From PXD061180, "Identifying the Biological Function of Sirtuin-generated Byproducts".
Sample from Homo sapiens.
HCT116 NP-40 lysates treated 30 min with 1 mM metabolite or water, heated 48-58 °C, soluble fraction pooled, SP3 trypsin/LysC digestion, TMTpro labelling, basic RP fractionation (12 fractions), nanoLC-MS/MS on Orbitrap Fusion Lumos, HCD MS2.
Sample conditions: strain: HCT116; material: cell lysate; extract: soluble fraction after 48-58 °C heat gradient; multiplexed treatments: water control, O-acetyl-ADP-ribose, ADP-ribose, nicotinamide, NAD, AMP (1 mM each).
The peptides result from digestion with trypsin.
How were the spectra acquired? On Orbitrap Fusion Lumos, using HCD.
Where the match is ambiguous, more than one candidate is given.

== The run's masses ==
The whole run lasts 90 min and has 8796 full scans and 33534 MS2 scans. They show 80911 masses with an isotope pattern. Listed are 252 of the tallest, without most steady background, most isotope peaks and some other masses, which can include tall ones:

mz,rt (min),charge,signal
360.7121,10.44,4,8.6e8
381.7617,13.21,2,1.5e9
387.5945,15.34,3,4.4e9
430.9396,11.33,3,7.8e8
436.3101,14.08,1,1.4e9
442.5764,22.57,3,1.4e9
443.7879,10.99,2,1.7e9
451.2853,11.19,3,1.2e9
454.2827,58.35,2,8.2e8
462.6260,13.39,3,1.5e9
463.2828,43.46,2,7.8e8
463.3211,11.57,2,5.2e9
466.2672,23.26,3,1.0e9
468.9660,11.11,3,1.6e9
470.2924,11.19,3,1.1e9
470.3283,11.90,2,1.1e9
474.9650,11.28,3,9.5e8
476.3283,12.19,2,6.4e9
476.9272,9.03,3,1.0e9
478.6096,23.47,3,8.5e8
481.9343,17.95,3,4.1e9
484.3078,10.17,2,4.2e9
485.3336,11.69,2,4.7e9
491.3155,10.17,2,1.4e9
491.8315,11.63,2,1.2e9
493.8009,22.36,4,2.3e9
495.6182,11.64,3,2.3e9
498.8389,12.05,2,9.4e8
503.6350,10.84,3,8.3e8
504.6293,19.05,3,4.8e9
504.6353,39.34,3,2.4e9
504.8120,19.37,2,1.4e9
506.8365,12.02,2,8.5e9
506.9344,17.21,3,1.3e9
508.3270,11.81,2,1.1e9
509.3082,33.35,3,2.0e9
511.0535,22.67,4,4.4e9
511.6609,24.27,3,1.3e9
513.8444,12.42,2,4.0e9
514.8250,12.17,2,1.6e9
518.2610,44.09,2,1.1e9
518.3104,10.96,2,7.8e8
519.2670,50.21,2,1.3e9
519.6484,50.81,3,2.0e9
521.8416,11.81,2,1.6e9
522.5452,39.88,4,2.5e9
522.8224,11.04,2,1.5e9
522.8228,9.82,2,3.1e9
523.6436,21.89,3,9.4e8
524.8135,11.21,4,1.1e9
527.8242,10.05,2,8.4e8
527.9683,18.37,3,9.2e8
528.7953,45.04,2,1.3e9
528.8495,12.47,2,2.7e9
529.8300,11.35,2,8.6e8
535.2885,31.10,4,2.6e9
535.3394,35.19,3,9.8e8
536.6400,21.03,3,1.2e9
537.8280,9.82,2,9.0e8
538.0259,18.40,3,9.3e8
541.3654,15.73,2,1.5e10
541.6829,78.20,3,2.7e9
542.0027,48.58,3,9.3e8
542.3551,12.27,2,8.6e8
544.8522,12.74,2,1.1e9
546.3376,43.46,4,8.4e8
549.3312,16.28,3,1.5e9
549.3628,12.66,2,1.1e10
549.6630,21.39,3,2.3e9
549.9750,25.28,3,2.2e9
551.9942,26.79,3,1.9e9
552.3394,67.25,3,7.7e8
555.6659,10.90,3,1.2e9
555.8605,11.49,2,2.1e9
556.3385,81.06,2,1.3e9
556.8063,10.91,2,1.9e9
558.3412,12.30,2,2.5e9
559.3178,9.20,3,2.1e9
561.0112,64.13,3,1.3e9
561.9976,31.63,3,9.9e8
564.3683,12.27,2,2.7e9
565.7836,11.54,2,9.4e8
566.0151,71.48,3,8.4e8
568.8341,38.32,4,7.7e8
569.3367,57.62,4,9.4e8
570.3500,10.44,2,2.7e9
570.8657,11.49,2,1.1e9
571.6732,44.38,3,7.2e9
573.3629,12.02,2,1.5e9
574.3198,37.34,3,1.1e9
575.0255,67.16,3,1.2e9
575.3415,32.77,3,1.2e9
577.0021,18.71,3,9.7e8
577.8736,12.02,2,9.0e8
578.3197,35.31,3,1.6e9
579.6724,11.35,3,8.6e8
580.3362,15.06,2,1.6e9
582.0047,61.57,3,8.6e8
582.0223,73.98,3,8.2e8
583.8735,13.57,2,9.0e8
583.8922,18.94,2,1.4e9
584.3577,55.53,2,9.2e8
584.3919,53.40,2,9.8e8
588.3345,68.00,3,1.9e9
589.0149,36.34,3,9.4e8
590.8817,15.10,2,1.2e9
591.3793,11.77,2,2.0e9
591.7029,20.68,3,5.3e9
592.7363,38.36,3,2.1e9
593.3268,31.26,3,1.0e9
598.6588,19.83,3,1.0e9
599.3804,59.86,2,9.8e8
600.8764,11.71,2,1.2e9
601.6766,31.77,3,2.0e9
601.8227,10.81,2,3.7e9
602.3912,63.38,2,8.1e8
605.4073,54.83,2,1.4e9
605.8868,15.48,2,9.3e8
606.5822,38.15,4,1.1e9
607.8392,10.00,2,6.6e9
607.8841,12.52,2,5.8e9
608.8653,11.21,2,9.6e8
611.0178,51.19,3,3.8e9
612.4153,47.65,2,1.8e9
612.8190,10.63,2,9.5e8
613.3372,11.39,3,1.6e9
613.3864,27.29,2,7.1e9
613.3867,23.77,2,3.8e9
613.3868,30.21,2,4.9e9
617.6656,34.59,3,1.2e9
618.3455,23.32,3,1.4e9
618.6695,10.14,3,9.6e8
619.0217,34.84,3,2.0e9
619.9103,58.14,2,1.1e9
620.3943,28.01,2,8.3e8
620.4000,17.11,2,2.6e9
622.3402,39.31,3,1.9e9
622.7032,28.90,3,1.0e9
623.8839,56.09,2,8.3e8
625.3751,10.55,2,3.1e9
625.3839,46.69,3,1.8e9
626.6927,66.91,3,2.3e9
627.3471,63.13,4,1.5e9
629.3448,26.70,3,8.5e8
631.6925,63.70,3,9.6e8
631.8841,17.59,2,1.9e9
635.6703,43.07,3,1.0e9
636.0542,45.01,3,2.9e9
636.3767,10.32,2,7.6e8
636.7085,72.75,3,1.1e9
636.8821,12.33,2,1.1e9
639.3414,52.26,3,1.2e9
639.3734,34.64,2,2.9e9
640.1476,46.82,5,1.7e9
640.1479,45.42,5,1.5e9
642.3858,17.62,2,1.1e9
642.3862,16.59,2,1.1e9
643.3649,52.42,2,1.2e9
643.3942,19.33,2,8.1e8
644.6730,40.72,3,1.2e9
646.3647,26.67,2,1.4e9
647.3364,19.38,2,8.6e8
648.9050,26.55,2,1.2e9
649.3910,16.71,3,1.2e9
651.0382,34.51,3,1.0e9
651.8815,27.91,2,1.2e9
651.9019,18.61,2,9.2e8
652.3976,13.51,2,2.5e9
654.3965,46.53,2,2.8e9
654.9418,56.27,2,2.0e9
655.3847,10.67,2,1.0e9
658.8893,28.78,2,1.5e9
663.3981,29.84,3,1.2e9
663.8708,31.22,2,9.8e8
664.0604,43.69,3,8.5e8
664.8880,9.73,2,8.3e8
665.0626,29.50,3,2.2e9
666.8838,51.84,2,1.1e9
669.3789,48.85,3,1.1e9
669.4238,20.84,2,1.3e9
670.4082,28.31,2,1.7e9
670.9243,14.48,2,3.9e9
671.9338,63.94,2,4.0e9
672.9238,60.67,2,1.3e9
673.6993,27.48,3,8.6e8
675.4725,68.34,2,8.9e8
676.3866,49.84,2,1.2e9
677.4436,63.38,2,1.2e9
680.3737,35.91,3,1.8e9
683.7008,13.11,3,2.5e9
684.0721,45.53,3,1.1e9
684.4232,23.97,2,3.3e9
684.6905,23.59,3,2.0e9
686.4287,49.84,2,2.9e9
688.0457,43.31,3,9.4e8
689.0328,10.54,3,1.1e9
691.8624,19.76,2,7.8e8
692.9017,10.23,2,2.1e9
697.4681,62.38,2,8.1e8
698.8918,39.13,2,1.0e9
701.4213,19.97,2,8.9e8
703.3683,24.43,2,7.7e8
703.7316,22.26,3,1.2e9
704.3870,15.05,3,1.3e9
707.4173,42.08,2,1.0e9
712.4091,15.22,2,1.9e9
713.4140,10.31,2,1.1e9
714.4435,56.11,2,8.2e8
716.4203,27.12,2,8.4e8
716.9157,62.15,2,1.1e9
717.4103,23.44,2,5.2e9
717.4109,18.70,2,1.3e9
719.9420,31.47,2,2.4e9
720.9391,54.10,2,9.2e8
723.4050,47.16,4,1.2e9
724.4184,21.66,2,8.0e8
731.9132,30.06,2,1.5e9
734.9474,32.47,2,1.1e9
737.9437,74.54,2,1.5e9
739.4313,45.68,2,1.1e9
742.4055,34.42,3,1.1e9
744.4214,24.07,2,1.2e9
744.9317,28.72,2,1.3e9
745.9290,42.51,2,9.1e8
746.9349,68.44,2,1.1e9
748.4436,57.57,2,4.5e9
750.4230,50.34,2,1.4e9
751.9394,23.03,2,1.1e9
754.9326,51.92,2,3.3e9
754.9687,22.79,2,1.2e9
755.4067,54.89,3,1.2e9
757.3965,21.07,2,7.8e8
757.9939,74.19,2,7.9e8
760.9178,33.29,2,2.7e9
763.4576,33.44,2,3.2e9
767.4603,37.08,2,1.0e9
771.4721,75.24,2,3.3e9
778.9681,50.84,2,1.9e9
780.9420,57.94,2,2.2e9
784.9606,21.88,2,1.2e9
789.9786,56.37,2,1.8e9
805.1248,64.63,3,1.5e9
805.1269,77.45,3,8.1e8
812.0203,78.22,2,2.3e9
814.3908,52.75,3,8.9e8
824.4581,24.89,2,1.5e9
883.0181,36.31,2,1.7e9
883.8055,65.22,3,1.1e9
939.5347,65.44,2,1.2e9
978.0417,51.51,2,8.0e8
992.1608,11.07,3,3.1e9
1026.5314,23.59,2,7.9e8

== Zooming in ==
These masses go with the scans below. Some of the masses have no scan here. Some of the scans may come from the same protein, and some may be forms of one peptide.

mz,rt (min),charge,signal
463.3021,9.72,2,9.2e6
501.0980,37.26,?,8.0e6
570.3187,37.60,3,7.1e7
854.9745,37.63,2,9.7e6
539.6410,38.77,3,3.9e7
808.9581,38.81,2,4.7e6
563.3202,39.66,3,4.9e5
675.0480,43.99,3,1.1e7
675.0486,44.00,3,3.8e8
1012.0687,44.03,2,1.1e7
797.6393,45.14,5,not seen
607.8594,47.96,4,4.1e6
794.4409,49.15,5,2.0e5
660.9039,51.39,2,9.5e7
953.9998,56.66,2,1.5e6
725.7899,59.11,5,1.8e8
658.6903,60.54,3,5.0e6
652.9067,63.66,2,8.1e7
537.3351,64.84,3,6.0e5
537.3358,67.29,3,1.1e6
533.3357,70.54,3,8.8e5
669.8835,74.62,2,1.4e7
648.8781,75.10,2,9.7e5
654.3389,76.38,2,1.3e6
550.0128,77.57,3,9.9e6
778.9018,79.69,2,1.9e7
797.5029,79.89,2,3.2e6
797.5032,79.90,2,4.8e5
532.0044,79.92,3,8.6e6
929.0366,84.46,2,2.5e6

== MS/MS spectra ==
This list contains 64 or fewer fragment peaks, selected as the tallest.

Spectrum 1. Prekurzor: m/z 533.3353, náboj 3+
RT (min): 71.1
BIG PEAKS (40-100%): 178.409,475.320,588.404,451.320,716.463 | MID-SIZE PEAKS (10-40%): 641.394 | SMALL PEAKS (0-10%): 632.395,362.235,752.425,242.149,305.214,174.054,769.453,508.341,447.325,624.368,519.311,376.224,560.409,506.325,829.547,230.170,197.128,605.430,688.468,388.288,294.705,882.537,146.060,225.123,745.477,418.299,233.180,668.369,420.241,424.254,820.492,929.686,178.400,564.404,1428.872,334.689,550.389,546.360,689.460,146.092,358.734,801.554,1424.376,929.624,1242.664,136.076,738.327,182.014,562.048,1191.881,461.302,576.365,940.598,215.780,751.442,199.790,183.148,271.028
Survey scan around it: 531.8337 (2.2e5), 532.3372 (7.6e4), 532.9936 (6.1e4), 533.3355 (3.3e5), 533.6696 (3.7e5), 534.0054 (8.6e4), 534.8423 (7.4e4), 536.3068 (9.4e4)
Best match: [TMTpro]-GLLQLQW[Trp->Kynurenin]K[TMTpro] (probable)
Peak identities:
242.149: internal LQ
305.214: cleaved tag
362.235: b1
447.325: a2
451.320: y1
475.320: b2
560.409: a3
588.404: b3
624.368: y2-NH3
641.394: y2
688.468: a4
716.463: b4
751.442: y3-H2O
752.425: y3-NH3
769.453: y3
801.554: a5
829.547: b5
882.537: y4

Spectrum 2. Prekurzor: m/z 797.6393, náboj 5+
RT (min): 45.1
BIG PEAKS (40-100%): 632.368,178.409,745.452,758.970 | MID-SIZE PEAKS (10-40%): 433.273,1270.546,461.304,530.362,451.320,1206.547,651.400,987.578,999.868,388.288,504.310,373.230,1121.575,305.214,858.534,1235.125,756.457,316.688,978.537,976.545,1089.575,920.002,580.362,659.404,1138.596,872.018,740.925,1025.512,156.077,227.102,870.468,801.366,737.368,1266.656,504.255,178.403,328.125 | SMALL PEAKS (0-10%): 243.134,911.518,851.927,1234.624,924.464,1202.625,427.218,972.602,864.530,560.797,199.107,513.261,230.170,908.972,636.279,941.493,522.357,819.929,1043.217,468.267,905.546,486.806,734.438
Best match: [TMTpro]-QAQILEPK[TMTpro]PEPSLEIK[TMTpro]PEQDGM[Oxidation]EHVGR (probable)
Peak identities:
305.214: cleaved tag
427.218: internal EPSL
433.273: b1
468.267: y4
504.310: b2
632.368: b3
659.404: internal EPK[TMTpro]
737.368: y7-CH4SO
745.452: b4
756.457: internal EPK[TMTpro]P
758.970: b8^2
801.366: y7
819.929: y12-CH4SO^2
851.927: y12^2
858.534: b5
872.018: b10^2
905.546: b16^3
972.602: internal PSLEIK[TMTpro]
987.578: b6
999.868: y21^3
1089.575: y17-CH4SO^2
1121.575: y17^2
1202.625: y19-CH4SO^2
1206.547: y11-CH4SO
1234.624: y19^2
1235.125: y19^2 iso1
1270.546: y11

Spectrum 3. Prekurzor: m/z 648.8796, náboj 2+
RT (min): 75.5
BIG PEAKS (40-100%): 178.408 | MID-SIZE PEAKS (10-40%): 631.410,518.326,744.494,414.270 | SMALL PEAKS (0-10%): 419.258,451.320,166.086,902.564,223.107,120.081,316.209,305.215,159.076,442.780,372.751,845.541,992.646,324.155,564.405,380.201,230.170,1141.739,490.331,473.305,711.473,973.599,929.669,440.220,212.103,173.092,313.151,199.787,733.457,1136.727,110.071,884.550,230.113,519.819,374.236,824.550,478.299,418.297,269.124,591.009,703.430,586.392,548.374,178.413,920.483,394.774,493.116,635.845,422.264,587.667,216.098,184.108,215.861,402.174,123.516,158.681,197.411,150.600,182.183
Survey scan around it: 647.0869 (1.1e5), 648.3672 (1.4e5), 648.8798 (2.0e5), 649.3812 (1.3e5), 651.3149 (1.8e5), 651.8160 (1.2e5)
Best match: [TMTpro]-NVLLTGATGF (secure)
Peak identities:
120.081: F immonium
166.086: y1
212.103: internal TGA-H2O
223.107: y2
230.113: internal TGA
305.215: cleaved tag
324.155: y3
419.258: b1
490.331: a2
518.326: b2
631.410: b3
744.494: b4
845.541: b5
884.550: b6-H2O
902.564: b6
973.599: b7

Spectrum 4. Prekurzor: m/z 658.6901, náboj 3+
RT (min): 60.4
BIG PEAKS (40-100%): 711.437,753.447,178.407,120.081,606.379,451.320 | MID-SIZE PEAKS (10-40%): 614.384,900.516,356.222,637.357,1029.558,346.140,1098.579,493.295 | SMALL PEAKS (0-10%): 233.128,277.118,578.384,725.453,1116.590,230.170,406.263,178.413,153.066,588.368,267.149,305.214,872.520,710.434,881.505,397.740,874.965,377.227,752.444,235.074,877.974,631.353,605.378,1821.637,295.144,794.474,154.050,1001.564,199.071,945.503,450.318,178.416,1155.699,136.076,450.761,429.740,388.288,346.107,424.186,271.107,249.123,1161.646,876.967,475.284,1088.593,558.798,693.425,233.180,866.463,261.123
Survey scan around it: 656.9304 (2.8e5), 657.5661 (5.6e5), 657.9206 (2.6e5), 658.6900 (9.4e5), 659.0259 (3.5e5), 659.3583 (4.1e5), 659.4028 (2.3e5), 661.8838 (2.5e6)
Best match: [TMTpro]-TSIFFESM[Oxidation]PYK[TMTpro] (secure)
Peak identities:
120.081: F immonium
136.076: Y immonium
233.128: internal PY-CO
235.074: internal SM[Oxidation]
249.123: internal FE-CO
261.123: internal PY
267.149: internal FF-CO
277.118: internal FE
295.144: internal FF
305.214: cleaved tag
356.222: y3^2
397.740: y4-CH4SO^2
406.263: b1
424.186: internal FFE
429.740: y4^2
451.320: y1
475.284: b2-H2O
493.295: b2
578.384: a3
588.368: b3-H2O
606.379: b3
614.384: y2
637.357: p-CH4SO^3
693.425: y3-H2O
711.437: y3
725.453: a4
753.447: b4
794.474: y4-CH4SO
872.520: a5
881.505: y5-CH4SO
900.516: b5
945.503: y5
1001.564: a6
1029.558: b6
1088.593: a7
1098.579: b7-H2O
1116.590: b7

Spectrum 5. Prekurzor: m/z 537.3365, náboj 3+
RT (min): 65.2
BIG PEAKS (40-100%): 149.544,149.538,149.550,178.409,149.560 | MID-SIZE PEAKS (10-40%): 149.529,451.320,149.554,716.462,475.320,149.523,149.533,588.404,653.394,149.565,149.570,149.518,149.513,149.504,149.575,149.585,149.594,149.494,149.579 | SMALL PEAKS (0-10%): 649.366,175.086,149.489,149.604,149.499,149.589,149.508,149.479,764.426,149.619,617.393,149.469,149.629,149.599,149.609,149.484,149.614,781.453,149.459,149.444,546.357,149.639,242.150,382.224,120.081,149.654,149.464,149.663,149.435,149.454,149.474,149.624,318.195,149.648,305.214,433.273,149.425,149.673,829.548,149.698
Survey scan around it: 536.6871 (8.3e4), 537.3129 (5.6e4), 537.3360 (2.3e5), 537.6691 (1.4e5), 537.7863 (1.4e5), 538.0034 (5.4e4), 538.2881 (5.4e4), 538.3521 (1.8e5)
Relative to scan 1, this peptide measures about 12.00 Da heavier. The peaks in common include scan 1's b2, b3, b4, b5 and y1. Moved by the same mass: scan 1's y2 to 653.394, y3 to 781.453.
Best match: [TMTpro]-GLLQLQW[Oxidation]K[TMTpro] (probable)
Peak identities:
305.214: cleaved tag
451.320: y1
475.320: b2
588.404: b3
653.394: y2
716.462: b4
764.426: y3-NH3
781.453: y3
829.548: b5

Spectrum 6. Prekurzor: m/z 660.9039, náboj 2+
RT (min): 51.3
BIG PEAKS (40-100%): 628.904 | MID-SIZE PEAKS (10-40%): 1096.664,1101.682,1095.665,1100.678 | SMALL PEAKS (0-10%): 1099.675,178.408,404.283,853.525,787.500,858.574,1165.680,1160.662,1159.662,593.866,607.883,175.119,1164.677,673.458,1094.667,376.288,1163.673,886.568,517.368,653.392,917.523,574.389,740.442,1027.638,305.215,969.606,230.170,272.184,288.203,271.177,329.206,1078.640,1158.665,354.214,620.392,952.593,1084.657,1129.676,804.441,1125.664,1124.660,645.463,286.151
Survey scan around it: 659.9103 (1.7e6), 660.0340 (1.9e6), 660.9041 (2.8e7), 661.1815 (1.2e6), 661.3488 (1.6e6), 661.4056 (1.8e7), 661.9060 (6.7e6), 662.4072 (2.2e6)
Best match: [TMTpro]-VLGVNVM[Oxidation]LR (probable)
Peak identities:
175.119: y1
271.177: y2-NH3
288.203: y2
305.215: cleaved tag
376.288: a1
404.283: b1
517.368: b2
574.389: b3
628.904: p-CH4SO^2
645.463: a4
673.458: b4
740.442: y7-CH4SO
787.500: b5
804.441: y7
853.525: y8-CH4SO
858.574: a6
886.568: b6
917.523: y8
969.606: b7-CH4SO

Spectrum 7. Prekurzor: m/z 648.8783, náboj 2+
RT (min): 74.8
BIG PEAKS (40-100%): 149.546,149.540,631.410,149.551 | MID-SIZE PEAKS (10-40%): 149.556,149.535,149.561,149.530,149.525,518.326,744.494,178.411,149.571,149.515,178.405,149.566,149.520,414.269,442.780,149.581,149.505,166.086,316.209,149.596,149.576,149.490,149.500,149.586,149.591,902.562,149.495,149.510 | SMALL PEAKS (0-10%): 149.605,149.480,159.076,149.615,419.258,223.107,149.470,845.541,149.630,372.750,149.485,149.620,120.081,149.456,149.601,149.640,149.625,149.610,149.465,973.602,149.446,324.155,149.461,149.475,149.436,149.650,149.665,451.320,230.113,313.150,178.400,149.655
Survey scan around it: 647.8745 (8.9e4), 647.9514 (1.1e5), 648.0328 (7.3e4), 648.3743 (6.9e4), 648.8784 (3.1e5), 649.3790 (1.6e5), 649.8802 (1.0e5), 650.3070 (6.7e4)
The same precursor as scan 3. Recurring here: scan 3's b3, b4, b5, b6, b7, y1, y2 and y3.
Best match: [TMTpro]-NVLLTGATGF (secure)
Peak identities:
120.081: F immonium
166.086: y1
223.107: y2
324.155: y3
419.258: b1
518.326: b2
631.410: b3
744.494: b4
845.541: b5
902.562: b6
973.602: b7

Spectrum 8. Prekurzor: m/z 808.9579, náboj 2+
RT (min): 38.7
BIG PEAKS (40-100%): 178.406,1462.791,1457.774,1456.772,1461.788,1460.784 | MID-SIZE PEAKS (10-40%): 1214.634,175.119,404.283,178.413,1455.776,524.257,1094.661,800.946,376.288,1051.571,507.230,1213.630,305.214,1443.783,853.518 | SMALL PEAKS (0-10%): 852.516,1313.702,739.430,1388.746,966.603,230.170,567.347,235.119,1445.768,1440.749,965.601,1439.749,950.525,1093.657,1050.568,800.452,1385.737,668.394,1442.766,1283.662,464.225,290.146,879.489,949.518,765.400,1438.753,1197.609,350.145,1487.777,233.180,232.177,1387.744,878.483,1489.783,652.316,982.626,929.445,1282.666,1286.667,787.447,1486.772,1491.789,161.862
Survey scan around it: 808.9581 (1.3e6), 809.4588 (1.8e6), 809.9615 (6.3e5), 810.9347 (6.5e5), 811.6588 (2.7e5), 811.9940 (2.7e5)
Best match: [TMTpro]-VYTALLQPHDR (secure)
Peak identities:
175.119: y1
290.146: y2
305.214: cleaved tag
350.145: internal PHD
376.288: a1
404.283: b1
507.230: y4-NH3
524.257: y4
567.347: b2
652.316: y5
668.394: b3
739.430: b4
765.400: y6
852.516: b5
853.518: b5 iso1
878.483: y7
949.518: y8
965.601: b6
1050.568: y9
1093.657: b7
1213.630: y10

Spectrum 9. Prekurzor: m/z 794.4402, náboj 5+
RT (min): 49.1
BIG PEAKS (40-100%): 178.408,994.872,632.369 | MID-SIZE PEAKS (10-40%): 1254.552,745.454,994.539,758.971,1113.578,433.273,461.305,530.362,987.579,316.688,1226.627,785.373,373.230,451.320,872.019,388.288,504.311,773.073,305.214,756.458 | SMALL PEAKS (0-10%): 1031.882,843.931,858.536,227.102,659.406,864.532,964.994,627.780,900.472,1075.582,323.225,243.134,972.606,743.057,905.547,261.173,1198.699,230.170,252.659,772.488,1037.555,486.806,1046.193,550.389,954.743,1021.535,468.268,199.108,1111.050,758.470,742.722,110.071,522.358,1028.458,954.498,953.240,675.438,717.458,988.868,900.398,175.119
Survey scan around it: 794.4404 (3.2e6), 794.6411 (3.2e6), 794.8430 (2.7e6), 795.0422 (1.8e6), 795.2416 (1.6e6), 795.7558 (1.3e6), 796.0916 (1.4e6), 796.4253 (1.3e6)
Relative to scan 2, the neutral mass is about 16.00 Da lighter. Recurring here: that scan's b3, b4, b5, b6, b8^2, b10^2, b16^3 and y4. Shifted by that mass, divided by the ion's charge: that scan's y7 to 785.373, y11 to 1254.552, y12^2 to 843.931, y17^2 to 1113.578, y19^2 to 1226.627.
Best match: [TMTpro]-QAQILEPK[TMTpro]PEPSLEIK[TMTpro]PEQDGMEHVGR (secure)
Peak identities:
110.071: H immonium
175.119: y1
199.108: internal EP-CO
227.102: internal EP
243.134: internal LE
305.214: cleaved tag
433.273: b1
468.268: y4
504.311: b2
530.362: internal PK[TMTpro]
627.780: y11^2
632.369: b3
659.406: internal EPK[TMTpro]
675.438: internal EIK[TMTpro]
717.458: a4
742.722: y17^3
743.057: y17^3 iso1
745.454: b4
756.458: internal EPK[TMTpro]P
758.971: b8^2
772.488: internal LEPK[TMTpro]
785.373: y7
843.931: y12^2
858.536: b5
872.019: b10^2
900.398: y8
900.472: y13^2
905.547: b16^3
964.994: y14^2
972.606: internal PSLEIK[TMTpro]
987.579: b6
994.539: y21^3
994.872: y21^3 iso1
1021.535: y15^2
1028.458: y9
1037.555: y22^3
1113.578: y17^2
1226.627: y19^2
1254.552: y11

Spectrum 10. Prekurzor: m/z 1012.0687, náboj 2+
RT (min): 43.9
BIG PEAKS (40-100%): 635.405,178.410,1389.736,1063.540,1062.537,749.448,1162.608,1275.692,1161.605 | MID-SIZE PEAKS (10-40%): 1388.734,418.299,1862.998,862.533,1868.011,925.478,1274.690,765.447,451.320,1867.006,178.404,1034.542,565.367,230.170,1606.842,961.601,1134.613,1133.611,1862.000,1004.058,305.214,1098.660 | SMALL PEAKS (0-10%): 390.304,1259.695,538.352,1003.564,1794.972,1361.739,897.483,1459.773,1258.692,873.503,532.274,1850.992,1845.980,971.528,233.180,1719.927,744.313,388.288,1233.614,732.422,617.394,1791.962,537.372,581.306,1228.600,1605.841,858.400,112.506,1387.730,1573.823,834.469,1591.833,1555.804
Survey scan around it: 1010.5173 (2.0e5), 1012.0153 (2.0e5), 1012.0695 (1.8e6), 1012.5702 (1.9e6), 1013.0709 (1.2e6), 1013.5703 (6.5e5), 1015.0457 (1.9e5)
Best match: [TMTpro]-LFAEC[Carbamidomethyl]HVINPSK[TMTpro] (secure)
Peak identities:
305.214: cleaved tag
390.304: a1
418.299: b1
451.320: y1
537.372: a2
538.352: y2
565.367: b2
581.306: b7^2
617.394: y3-H2O
635.405: y3
732.422: y4-NH3
749.448: y4
765.447: b4
862.533: y5
897.483: a5
925.478: b5
961.601: y6
1003.564: p-NH3^2
1004.058: p-NH3^2 iso1
1034.542: a6
1062.537: b6
1063.540: b6 iso1
1098.660: y7
1133.611: a7
1134.613: a7 iso1
1161.605: b7
1162.608: b7 iso1
1258.692: y8
1259.695: y8 iso1
1274.690: b8
1387.730: y9
1388.734: b9
1555.804: b11-NH3
1605.841: y11

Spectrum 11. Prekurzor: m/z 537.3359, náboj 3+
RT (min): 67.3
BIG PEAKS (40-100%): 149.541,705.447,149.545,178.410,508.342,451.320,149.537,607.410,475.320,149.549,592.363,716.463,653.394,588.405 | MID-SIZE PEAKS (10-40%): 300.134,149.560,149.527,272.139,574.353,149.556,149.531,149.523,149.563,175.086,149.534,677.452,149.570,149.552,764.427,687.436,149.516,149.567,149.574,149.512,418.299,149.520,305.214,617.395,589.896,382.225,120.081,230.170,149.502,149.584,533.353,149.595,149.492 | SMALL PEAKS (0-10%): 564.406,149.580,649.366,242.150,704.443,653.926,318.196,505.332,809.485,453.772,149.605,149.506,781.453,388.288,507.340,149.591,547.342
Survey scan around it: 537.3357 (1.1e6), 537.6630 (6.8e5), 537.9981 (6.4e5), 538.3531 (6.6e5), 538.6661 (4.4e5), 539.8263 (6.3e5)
Same precursor as scan 5, but 2 min later. Shared peaks include scan 5's b2, b3, b4, y1, y2 and y3.
Best match: [TMTpro]-GLLQLQW[Oxidation]K[TMTpro] (probable)
Peak identities:
305.214: cleaved tag
451.320: y1
475.320: b2
588.405: b3
653.394: y2
716.463: b4
764.427: y3-NH3
781.453: y3

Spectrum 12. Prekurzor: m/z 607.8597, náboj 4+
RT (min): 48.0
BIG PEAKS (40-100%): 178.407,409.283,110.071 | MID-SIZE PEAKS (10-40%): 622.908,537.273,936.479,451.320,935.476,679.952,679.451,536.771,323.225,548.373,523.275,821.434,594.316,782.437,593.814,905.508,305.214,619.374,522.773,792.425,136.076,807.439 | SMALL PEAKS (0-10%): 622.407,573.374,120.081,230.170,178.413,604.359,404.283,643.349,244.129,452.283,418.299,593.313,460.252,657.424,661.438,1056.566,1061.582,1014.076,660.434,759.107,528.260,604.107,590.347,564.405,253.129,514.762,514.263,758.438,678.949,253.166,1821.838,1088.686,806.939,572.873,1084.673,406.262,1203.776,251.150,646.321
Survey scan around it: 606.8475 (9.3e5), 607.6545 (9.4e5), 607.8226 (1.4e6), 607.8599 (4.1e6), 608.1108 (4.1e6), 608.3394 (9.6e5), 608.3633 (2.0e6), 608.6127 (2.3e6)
Best match: [TMTpro]-VSGGTDNHLVLVDLRPK[TMTpro] (secure)
Peak identities:
110.071: H immonium
305.214: cleaved tag
404.283: b1
409.283: y4^2
451.320: y1
528.260: b8-NH3^2
536.771: b8^2
548.373: y2
572.873: y7^2
593.313: b9^2
622.407: y8^2
678.949: y9^2
821.434: b6
935.476: b7
936.479: b7 iso1

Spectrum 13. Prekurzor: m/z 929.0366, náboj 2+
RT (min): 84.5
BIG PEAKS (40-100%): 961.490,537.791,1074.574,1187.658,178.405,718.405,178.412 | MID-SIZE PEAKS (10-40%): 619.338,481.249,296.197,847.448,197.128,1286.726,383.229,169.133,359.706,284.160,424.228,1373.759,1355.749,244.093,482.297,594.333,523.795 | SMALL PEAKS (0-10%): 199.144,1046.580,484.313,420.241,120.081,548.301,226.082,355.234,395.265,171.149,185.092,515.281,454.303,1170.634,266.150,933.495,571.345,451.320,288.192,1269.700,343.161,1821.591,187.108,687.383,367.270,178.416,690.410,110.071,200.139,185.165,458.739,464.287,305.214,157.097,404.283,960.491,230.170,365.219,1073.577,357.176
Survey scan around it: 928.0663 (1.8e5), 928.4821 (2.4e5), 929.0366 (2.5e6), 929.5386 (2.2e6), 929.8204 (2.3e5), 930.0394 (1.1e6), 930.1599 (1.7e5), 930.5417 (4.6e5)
Best match: unassigned

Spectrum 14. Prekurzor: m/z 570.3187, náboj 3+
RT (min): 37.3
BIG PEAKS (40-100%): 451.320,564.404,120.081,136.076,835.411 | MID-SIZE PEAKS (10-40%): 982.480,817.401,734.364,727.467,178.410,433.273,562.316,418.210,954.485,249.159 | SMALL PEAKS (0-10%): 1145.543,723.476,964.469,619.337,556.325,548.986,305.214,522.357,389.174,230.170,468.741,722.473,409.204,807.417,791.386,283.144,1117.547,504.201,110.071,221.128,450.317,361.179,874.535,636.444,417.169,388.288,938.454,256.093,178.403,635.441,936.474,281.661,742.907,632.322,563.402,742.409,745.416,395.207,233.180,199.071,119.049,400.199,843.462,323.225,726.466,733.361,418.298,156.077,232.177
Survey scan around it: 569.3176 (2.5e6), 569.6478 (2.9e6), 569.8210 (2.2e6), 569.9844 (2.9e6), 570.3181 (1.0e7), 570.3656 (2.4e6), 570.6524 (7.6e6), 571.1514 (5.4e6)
Best match: [TMTpro]-QEGDTFYIK[TMTpro] (secure)
Peak identities:
120.081: F immonium
136.076: Y immonium
305.214: cleaved tag
433.273: b1
451.320: y1
562.316: b2
564.404: y2
619.337: b3
727.467: y3
734.364: b4
807.417: a5
817.401: b5-H2O
835.411: b5
874.535: y4
954.485: a6
964.469: b6-H2O
982.480: b6
1117.547: a7
1145.543: b7

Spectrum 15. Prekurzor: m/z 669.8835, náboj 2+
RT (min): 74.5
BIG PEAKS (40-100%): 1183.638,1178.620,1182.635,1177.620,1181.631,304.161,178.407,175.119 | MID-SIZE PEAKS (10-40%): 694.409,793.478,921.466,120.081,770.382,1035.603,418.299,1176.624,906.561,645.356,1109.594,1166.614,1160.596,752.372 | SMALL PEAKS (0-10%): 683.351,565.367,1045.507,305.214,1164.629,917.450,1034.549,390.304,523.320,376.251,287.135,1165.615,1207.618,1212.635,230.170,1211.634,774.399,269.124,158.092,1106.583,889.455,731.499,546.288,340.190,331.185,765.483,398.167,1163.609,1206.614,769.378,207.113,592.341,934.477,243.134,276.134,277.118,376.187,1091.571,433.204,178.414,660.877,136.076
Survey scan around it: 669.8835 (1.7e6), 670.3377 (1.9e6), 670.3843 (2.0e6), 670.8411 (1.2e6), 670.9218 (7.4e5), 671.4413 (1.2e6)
Best match: [TMTpro]-LFEVLEER (secure)
Peak identities:
120.081: F immonium
158.092: y1-NH3
175.119: y1
287.135: y2-NH3
304.161: y2
305.214: cleaved tag
376.187: internal FEV
390.304: a1
418.299: b1
433.204: y3
546.288: y4
565.367: b2
645.356: y5
660.877: p-H2O^2
694.409: b3
765.483: a4
774.399: y6
793.478: b4
906.561: b5
921.466: y7
1035.603: b6

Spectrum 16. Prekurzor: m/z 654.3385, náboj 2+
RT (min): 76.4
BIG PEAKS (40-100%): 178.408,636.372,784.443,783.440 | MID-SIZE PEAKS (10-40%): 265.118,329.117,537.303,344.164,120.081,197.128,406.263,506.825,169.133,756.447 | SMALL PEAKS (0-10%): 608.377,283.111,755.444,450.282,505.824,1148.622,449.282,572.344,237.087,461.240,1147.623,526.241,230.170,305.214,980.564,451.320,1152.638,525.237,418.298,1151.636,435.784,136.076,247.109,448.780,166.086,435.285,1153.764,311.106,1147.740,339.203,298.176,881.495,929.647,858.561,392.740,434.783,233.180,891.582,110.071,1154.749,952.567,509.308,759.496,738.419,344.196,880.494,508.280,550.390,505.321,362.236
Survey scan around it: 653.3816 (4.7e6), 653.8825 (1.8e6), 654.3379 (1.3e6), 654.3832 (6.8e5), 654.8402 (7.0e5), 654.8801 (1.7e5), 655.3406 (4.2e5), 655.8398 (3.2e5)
Best match: [TMTpro]-TMVFPVM[Oxidation]Y (secure)
Peak identities:
120.081: F immonium
136.076: Y immonium
265.118: y2-CH4SO
305.214: cleaved tag
311.106: y2-H2O
329.117: y2
344.164: internal PVM[Oxidation]
344.196: internal VFP
406.263: b1
461.240: y4-CH4SO
509.308: a2
525.237: y4
537.303: b2
608.377: a3
636.372: b3
755.444: a4
783.440: b4
880.494: b5

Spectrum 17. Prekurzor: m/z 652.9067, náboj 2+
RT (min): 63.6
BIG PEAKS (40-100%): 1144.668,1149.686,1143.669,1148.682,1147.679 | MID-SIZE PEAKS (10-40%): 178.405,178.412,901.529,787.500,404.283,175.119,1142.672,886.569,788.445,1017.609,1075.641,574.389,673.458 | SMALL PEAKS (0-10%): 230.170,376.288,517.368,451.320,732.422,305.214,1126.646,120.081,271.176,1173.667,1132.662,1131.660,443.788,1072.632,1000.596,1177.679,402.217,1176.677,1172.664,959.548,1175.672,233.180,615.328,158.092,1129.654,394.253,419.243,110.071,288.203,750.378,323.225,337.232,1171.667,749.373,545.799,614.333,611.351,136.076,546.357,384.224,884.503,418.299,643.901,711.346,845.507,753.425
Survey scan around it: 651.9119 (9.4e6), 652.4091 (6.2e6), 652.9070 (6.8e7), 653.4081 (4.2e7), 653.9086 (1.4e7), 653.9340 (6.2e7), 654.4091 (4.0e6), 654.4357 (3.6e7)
Relative to scan 6, this peptide measures about 15.99 Da lighter. The peaks in common include scan 6's b1, b2, b3, b4, b5, b6, y1 and y2. Moved by the same mass: that scan's y7 to 788.445, y8 to 901.529.
Best match: [TMTpro]-VLGVNVMLR (secure)
Peak identities:
158.092: y1-NH3
175.119: y1
271.176: y2-NH3
288.203: y2
305.214: cleaved tag
376.288: a1
384.224: internal LGVN
402.217: y3-NH3
404.283: b1
419.243: y3
517.368: b2
574.389: b3
615.328: y5-NH3
643.901: p-H2O^2
673.458: b4
787.500: b5
788.445: y7
884.503: y8-NH3
886.569: b6
901.529: y8
1017.609: b7

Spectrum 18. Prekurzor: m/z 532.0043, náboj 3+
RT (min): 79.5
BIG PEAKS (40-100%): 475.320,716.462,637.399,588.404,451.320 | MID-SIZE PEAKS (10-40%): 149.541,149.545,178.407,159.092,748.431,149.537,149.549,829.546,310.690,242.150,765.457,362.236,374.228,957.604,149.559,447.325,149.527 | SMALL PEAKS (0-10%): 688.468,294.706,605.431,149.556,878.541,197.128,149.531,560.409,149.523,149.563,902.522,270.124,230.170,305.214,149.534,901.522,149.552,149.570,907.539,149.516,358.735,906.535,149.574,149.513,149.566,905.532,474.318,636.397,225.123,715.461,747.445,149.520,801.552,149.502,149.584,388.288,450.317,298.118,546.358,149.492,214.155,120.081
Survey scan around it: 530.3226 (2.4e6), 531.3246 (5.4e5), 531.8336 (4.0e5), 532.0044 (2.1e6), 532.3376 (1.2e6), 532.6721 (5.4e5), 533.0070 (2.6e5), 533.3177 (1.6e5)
Relative to scan 1, the neutral mass is about 3.99 Da lighter. Recurring here: scan 1's b1, b2, b3, b4, b5 and y1. Moved by the same mass: scan 1's y2 to 637.399, y3 to 765.457, y4 to 878.541.
Best match: [TMTpro]-GLLQLQWK[TMTpro] (secure)
Peak identities:
159.092: W immonium
214.155: internal LQ-CO
242.150: internal LQ
305.214: cleaved tag
310.690: y2-NH3^2
362.236: b1
447.325: a2
451.320: y1
475.320: b2
560.409: a3
588.404: b3
637.399: y2
688.468: a4
716.462: b4
747.445: y3-H2O
748.431: y3-NH3
765.457: y3
801.552: a5
829.546: b5
878.541: y4
957.604: b6

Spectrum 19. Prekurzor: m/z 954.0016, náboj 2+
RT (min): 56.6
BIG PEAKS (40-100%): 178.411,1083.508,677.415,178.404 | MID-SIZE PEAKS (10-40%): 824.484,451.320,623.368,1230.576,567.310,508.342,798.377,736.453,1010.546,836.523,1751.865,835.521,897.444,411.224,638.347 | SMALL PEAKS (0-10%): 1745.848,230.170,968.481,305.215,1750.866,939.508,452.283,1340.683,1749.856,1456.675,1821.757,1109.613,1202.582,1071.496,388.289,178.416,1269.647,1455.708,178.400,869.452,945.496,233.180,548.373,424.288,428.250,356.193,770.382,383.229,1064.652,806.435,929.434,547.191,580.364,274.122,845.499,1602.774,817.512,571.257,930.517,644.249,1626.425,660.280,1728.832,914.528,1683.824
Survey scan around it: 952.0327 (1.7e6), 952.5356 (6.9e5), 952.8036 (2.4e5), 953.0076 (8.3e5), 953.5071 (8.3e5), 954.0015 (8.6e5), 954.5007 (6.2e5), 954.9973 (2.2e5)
Best match: [TMTpro]-FDAC[Carbamidomethyl]VADFPEK[TMTpro] (secure)
Peak identities:
305.215: cleaved tag
424.288: a1
451.320: y1
452.283: b1
567.310: b2
580.364: y2
638.347: b3
677.415: y3
770.382: a4
798.377: b4
824.484: y4
869.452: a5
897.444: b5
939.508: y5
968.481: b6
1010.546: y6
1083.508: b7
1109.613: y7
1202.582: a8
1230.576: b8
1269.647: y8
1340.683: y9
1455.708: y10
1456.675: b10

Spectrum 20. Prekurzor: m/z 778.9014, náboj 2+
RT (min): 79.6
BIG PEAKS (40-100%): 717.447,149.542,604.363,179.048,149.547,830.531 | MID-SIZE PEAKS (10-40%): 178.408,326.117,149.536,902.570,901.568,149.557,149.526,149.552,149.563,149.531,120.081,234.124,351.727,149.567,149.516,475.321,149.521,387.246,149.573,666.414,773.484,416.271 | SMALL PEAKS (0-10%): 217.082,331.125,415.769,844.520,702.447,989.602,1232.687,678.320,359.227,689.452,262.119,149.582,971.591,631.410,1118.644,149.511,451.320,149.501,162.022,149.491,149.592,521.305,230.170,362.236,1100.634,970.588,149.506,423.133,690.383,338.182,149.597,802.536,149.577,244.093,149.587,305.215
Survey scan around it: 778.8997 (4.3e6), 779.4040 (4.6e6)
Best match: [TMTpro]-GLELIASENFC[Carbamidomethyl] (secure)
Peak identities:
120.081: F immonium
179.048: y1
305.215: cleaved tag
326.117: y2
331.125: internal SEN
362.236: b1
423.133: y3-NH3
475.321: b2
604.363: b3
689.452: a4
717.447: b4
802.536: a5
830.531: b5
901.568: b6
902.570: b6 iso1
970.588: b7-H2O

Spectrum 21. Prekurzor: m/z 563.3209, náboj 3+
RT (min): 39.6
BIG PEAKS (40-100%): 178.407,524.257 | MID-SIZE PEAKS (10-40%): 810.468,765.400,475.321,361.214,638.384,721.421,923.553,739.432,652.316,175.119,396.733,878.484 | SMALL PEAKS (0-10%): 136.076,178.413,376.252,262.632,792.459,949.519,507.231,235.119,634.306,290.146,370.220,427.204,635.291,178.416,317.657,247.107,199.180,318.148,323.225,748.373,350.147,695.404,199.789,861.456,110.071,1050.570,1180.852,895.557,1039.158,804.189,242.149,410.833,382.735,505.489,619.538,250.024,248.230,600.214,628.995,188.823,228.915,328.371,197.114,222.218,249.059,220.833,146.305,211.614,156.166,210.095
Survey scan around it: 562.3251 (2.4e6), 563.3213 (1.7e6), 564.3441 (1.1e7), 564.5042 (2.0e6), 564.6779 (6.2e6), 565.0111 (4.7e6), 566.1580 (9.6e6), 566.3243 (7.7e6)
Relative to scan 8, the neutral mass is about 71.04 Da heavier. Recurring here: scan 8's y1, y2, y4, y5, y6, y7, y8 and y9. Moved by the same mass: scan 8's b1 to 475.321 (b2 here), b2 to 638.384 (b3 here), b3 to 739.432 (b4 here), b4 to 810.468 (b5 here), b5 to 923.553 (b6 here).
Best match: [TMTpro]-AVYTALLQPHDR (secure)
Peak identities:
110.071: H immonium
136.076: Y immonium
175.119: y1
235.119: internal PH
242.149: internal LQ
262.632: y4^2
290.146: y2
317.657: y5-H2O^2
318.148: y5-NH3^2
350.147: internal PHD
376.252: b1
427.204: y3
475.321: b2
507.231: y4-NH3
524.257: y4
634.306: y5-H2O
635.291: y5-NH3
638.384: b3
652.316: y5
721.421: b4-H2O
739.432: b4
748.373: y6-NH3
765.400: y6
792.459: b5-H2O
810.468: b5
861.456: y7-NH3
878.484: y7
895.557: a6
923.553: b6
949.519: y8
1050.570: y9

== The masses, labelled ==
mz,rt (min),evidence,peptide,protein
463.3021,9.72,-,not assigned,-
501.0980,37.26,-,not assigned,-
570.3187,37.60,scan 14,[TMTpro]-QEGDTFYIK[TMTpro],CRABP2
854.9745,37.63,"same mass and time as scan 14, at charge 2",[TMTpro]-QEGDTFYIK[TMTpro],CRABP2
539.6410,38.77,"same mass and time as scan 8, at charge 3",[TMTpro]-VYTALLQPHDR,SHMT2
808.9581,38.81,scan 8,[TMTpro]-VYTALLQPHDR,SHMT2
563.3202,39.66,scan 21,[TMTpro]-AVYTALLQPHDR,SHMT2
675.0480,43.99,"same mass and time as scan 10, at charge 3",[TMTpro]-LFAEC[Carbamidomethyl]HVINPSK[TMTpro],ARIH1
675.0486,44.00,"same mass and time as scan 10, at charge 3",[TMTpro]-LFAEC[Carbamidomethyl]HVINPSK[TMTpro],ARIH1
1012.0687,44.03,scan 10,[TMTpro]-LFAEC[Carbamidomethyl]HVINPSK[TMTpro],ARIH1
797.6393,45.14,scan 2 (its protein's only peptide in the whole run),[TMTpro]-QAQILEPK[TMTpro]PEPSLEIK[TMTpro]PEQDGM[Oxidation]EHVGR,HLCS (rests on one peptide)
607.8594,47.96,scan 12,[TMTpro]-VSGGTDNHLVLVDLRPK[TMTpro],SHMT2
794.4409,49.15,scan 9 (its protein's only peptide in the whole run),[TMTpro]-QAQILEPK[TMTpro]PEPSLEIK[TMTpro]PEQDGMEHVGR,HLCS (rests on one peptide)
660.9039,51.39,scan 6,[TMTpro]-VLGVNVM[Oxidation]LR,CRABP2
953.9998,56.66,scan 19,[TMTpro]-FDAC[Carbamidomethyl]VADFPEK[TMTpro],SNX17
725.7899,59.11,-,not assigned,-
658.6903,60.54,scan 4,[TMTpro]-TSIFFESM[Oxidation]PYK[TMTpro],SHMT2 (or a close relative)
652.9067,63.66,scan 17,[TMTpro]-VLGVNVMLR,CRABP2
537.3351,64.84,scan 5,[TMTpro]-GLLQLQW[Oxidation]K[TMTpro],TOMM70
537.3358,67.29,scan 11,[TMTpro]-GLLQLQW[Oxidation]K[TMTpro],TOMM70
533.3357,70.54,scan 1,[TMTpro]-GLLQLQW[Trp->Kynurenin]K[TMTpro],TOMM70
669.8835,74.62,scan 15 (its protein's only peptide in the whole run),[TMTpro]-LFEVLEER,TRIM36 (rests on one peptide)
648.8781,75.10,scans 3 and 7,[TMTpro]-NVLLTGATGF,FAR1
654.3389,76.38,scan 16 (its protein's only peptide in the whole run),[TMTpro]-TMVFPVM[Oxidation]Y,SCARB2 (or a close relative) (rests on one peptide)
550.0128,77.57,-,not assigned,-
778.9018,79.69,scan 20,[TMTpro]-GLELIASENFC[Carbamidomethyl],SHMT2
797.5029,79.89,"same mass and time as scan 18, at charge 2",[TMTpro]-GLLQLQWK[TMTpro],TOMM70
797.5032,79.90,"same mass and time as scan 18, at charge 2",[TMTpro]-GLLQLQWK[TMTpro],TOMM70
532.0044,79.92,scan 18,[TMTpro]-GLLQLQWK[TMTpro],TOMM70
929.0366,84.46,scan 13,not assigned,-

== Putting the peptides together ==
- Scans 4, 8, 12, 20 and 21: 5 peptides of Serine hydroxymethyltransferase, mitochondrial (SHMT2, P34897). These scans cover residues 70-80, 149-160, 186-196 and 373-389 of its 504 residues. 1 of the peptides could also come from a close relative.
- Scans 6, 14 and 17: 2 peptides of Cellular retinoic acid-binding protein 2 (CRABP2, P29373). These scans cover residues 22-30 and 46-54 of its 138 residues.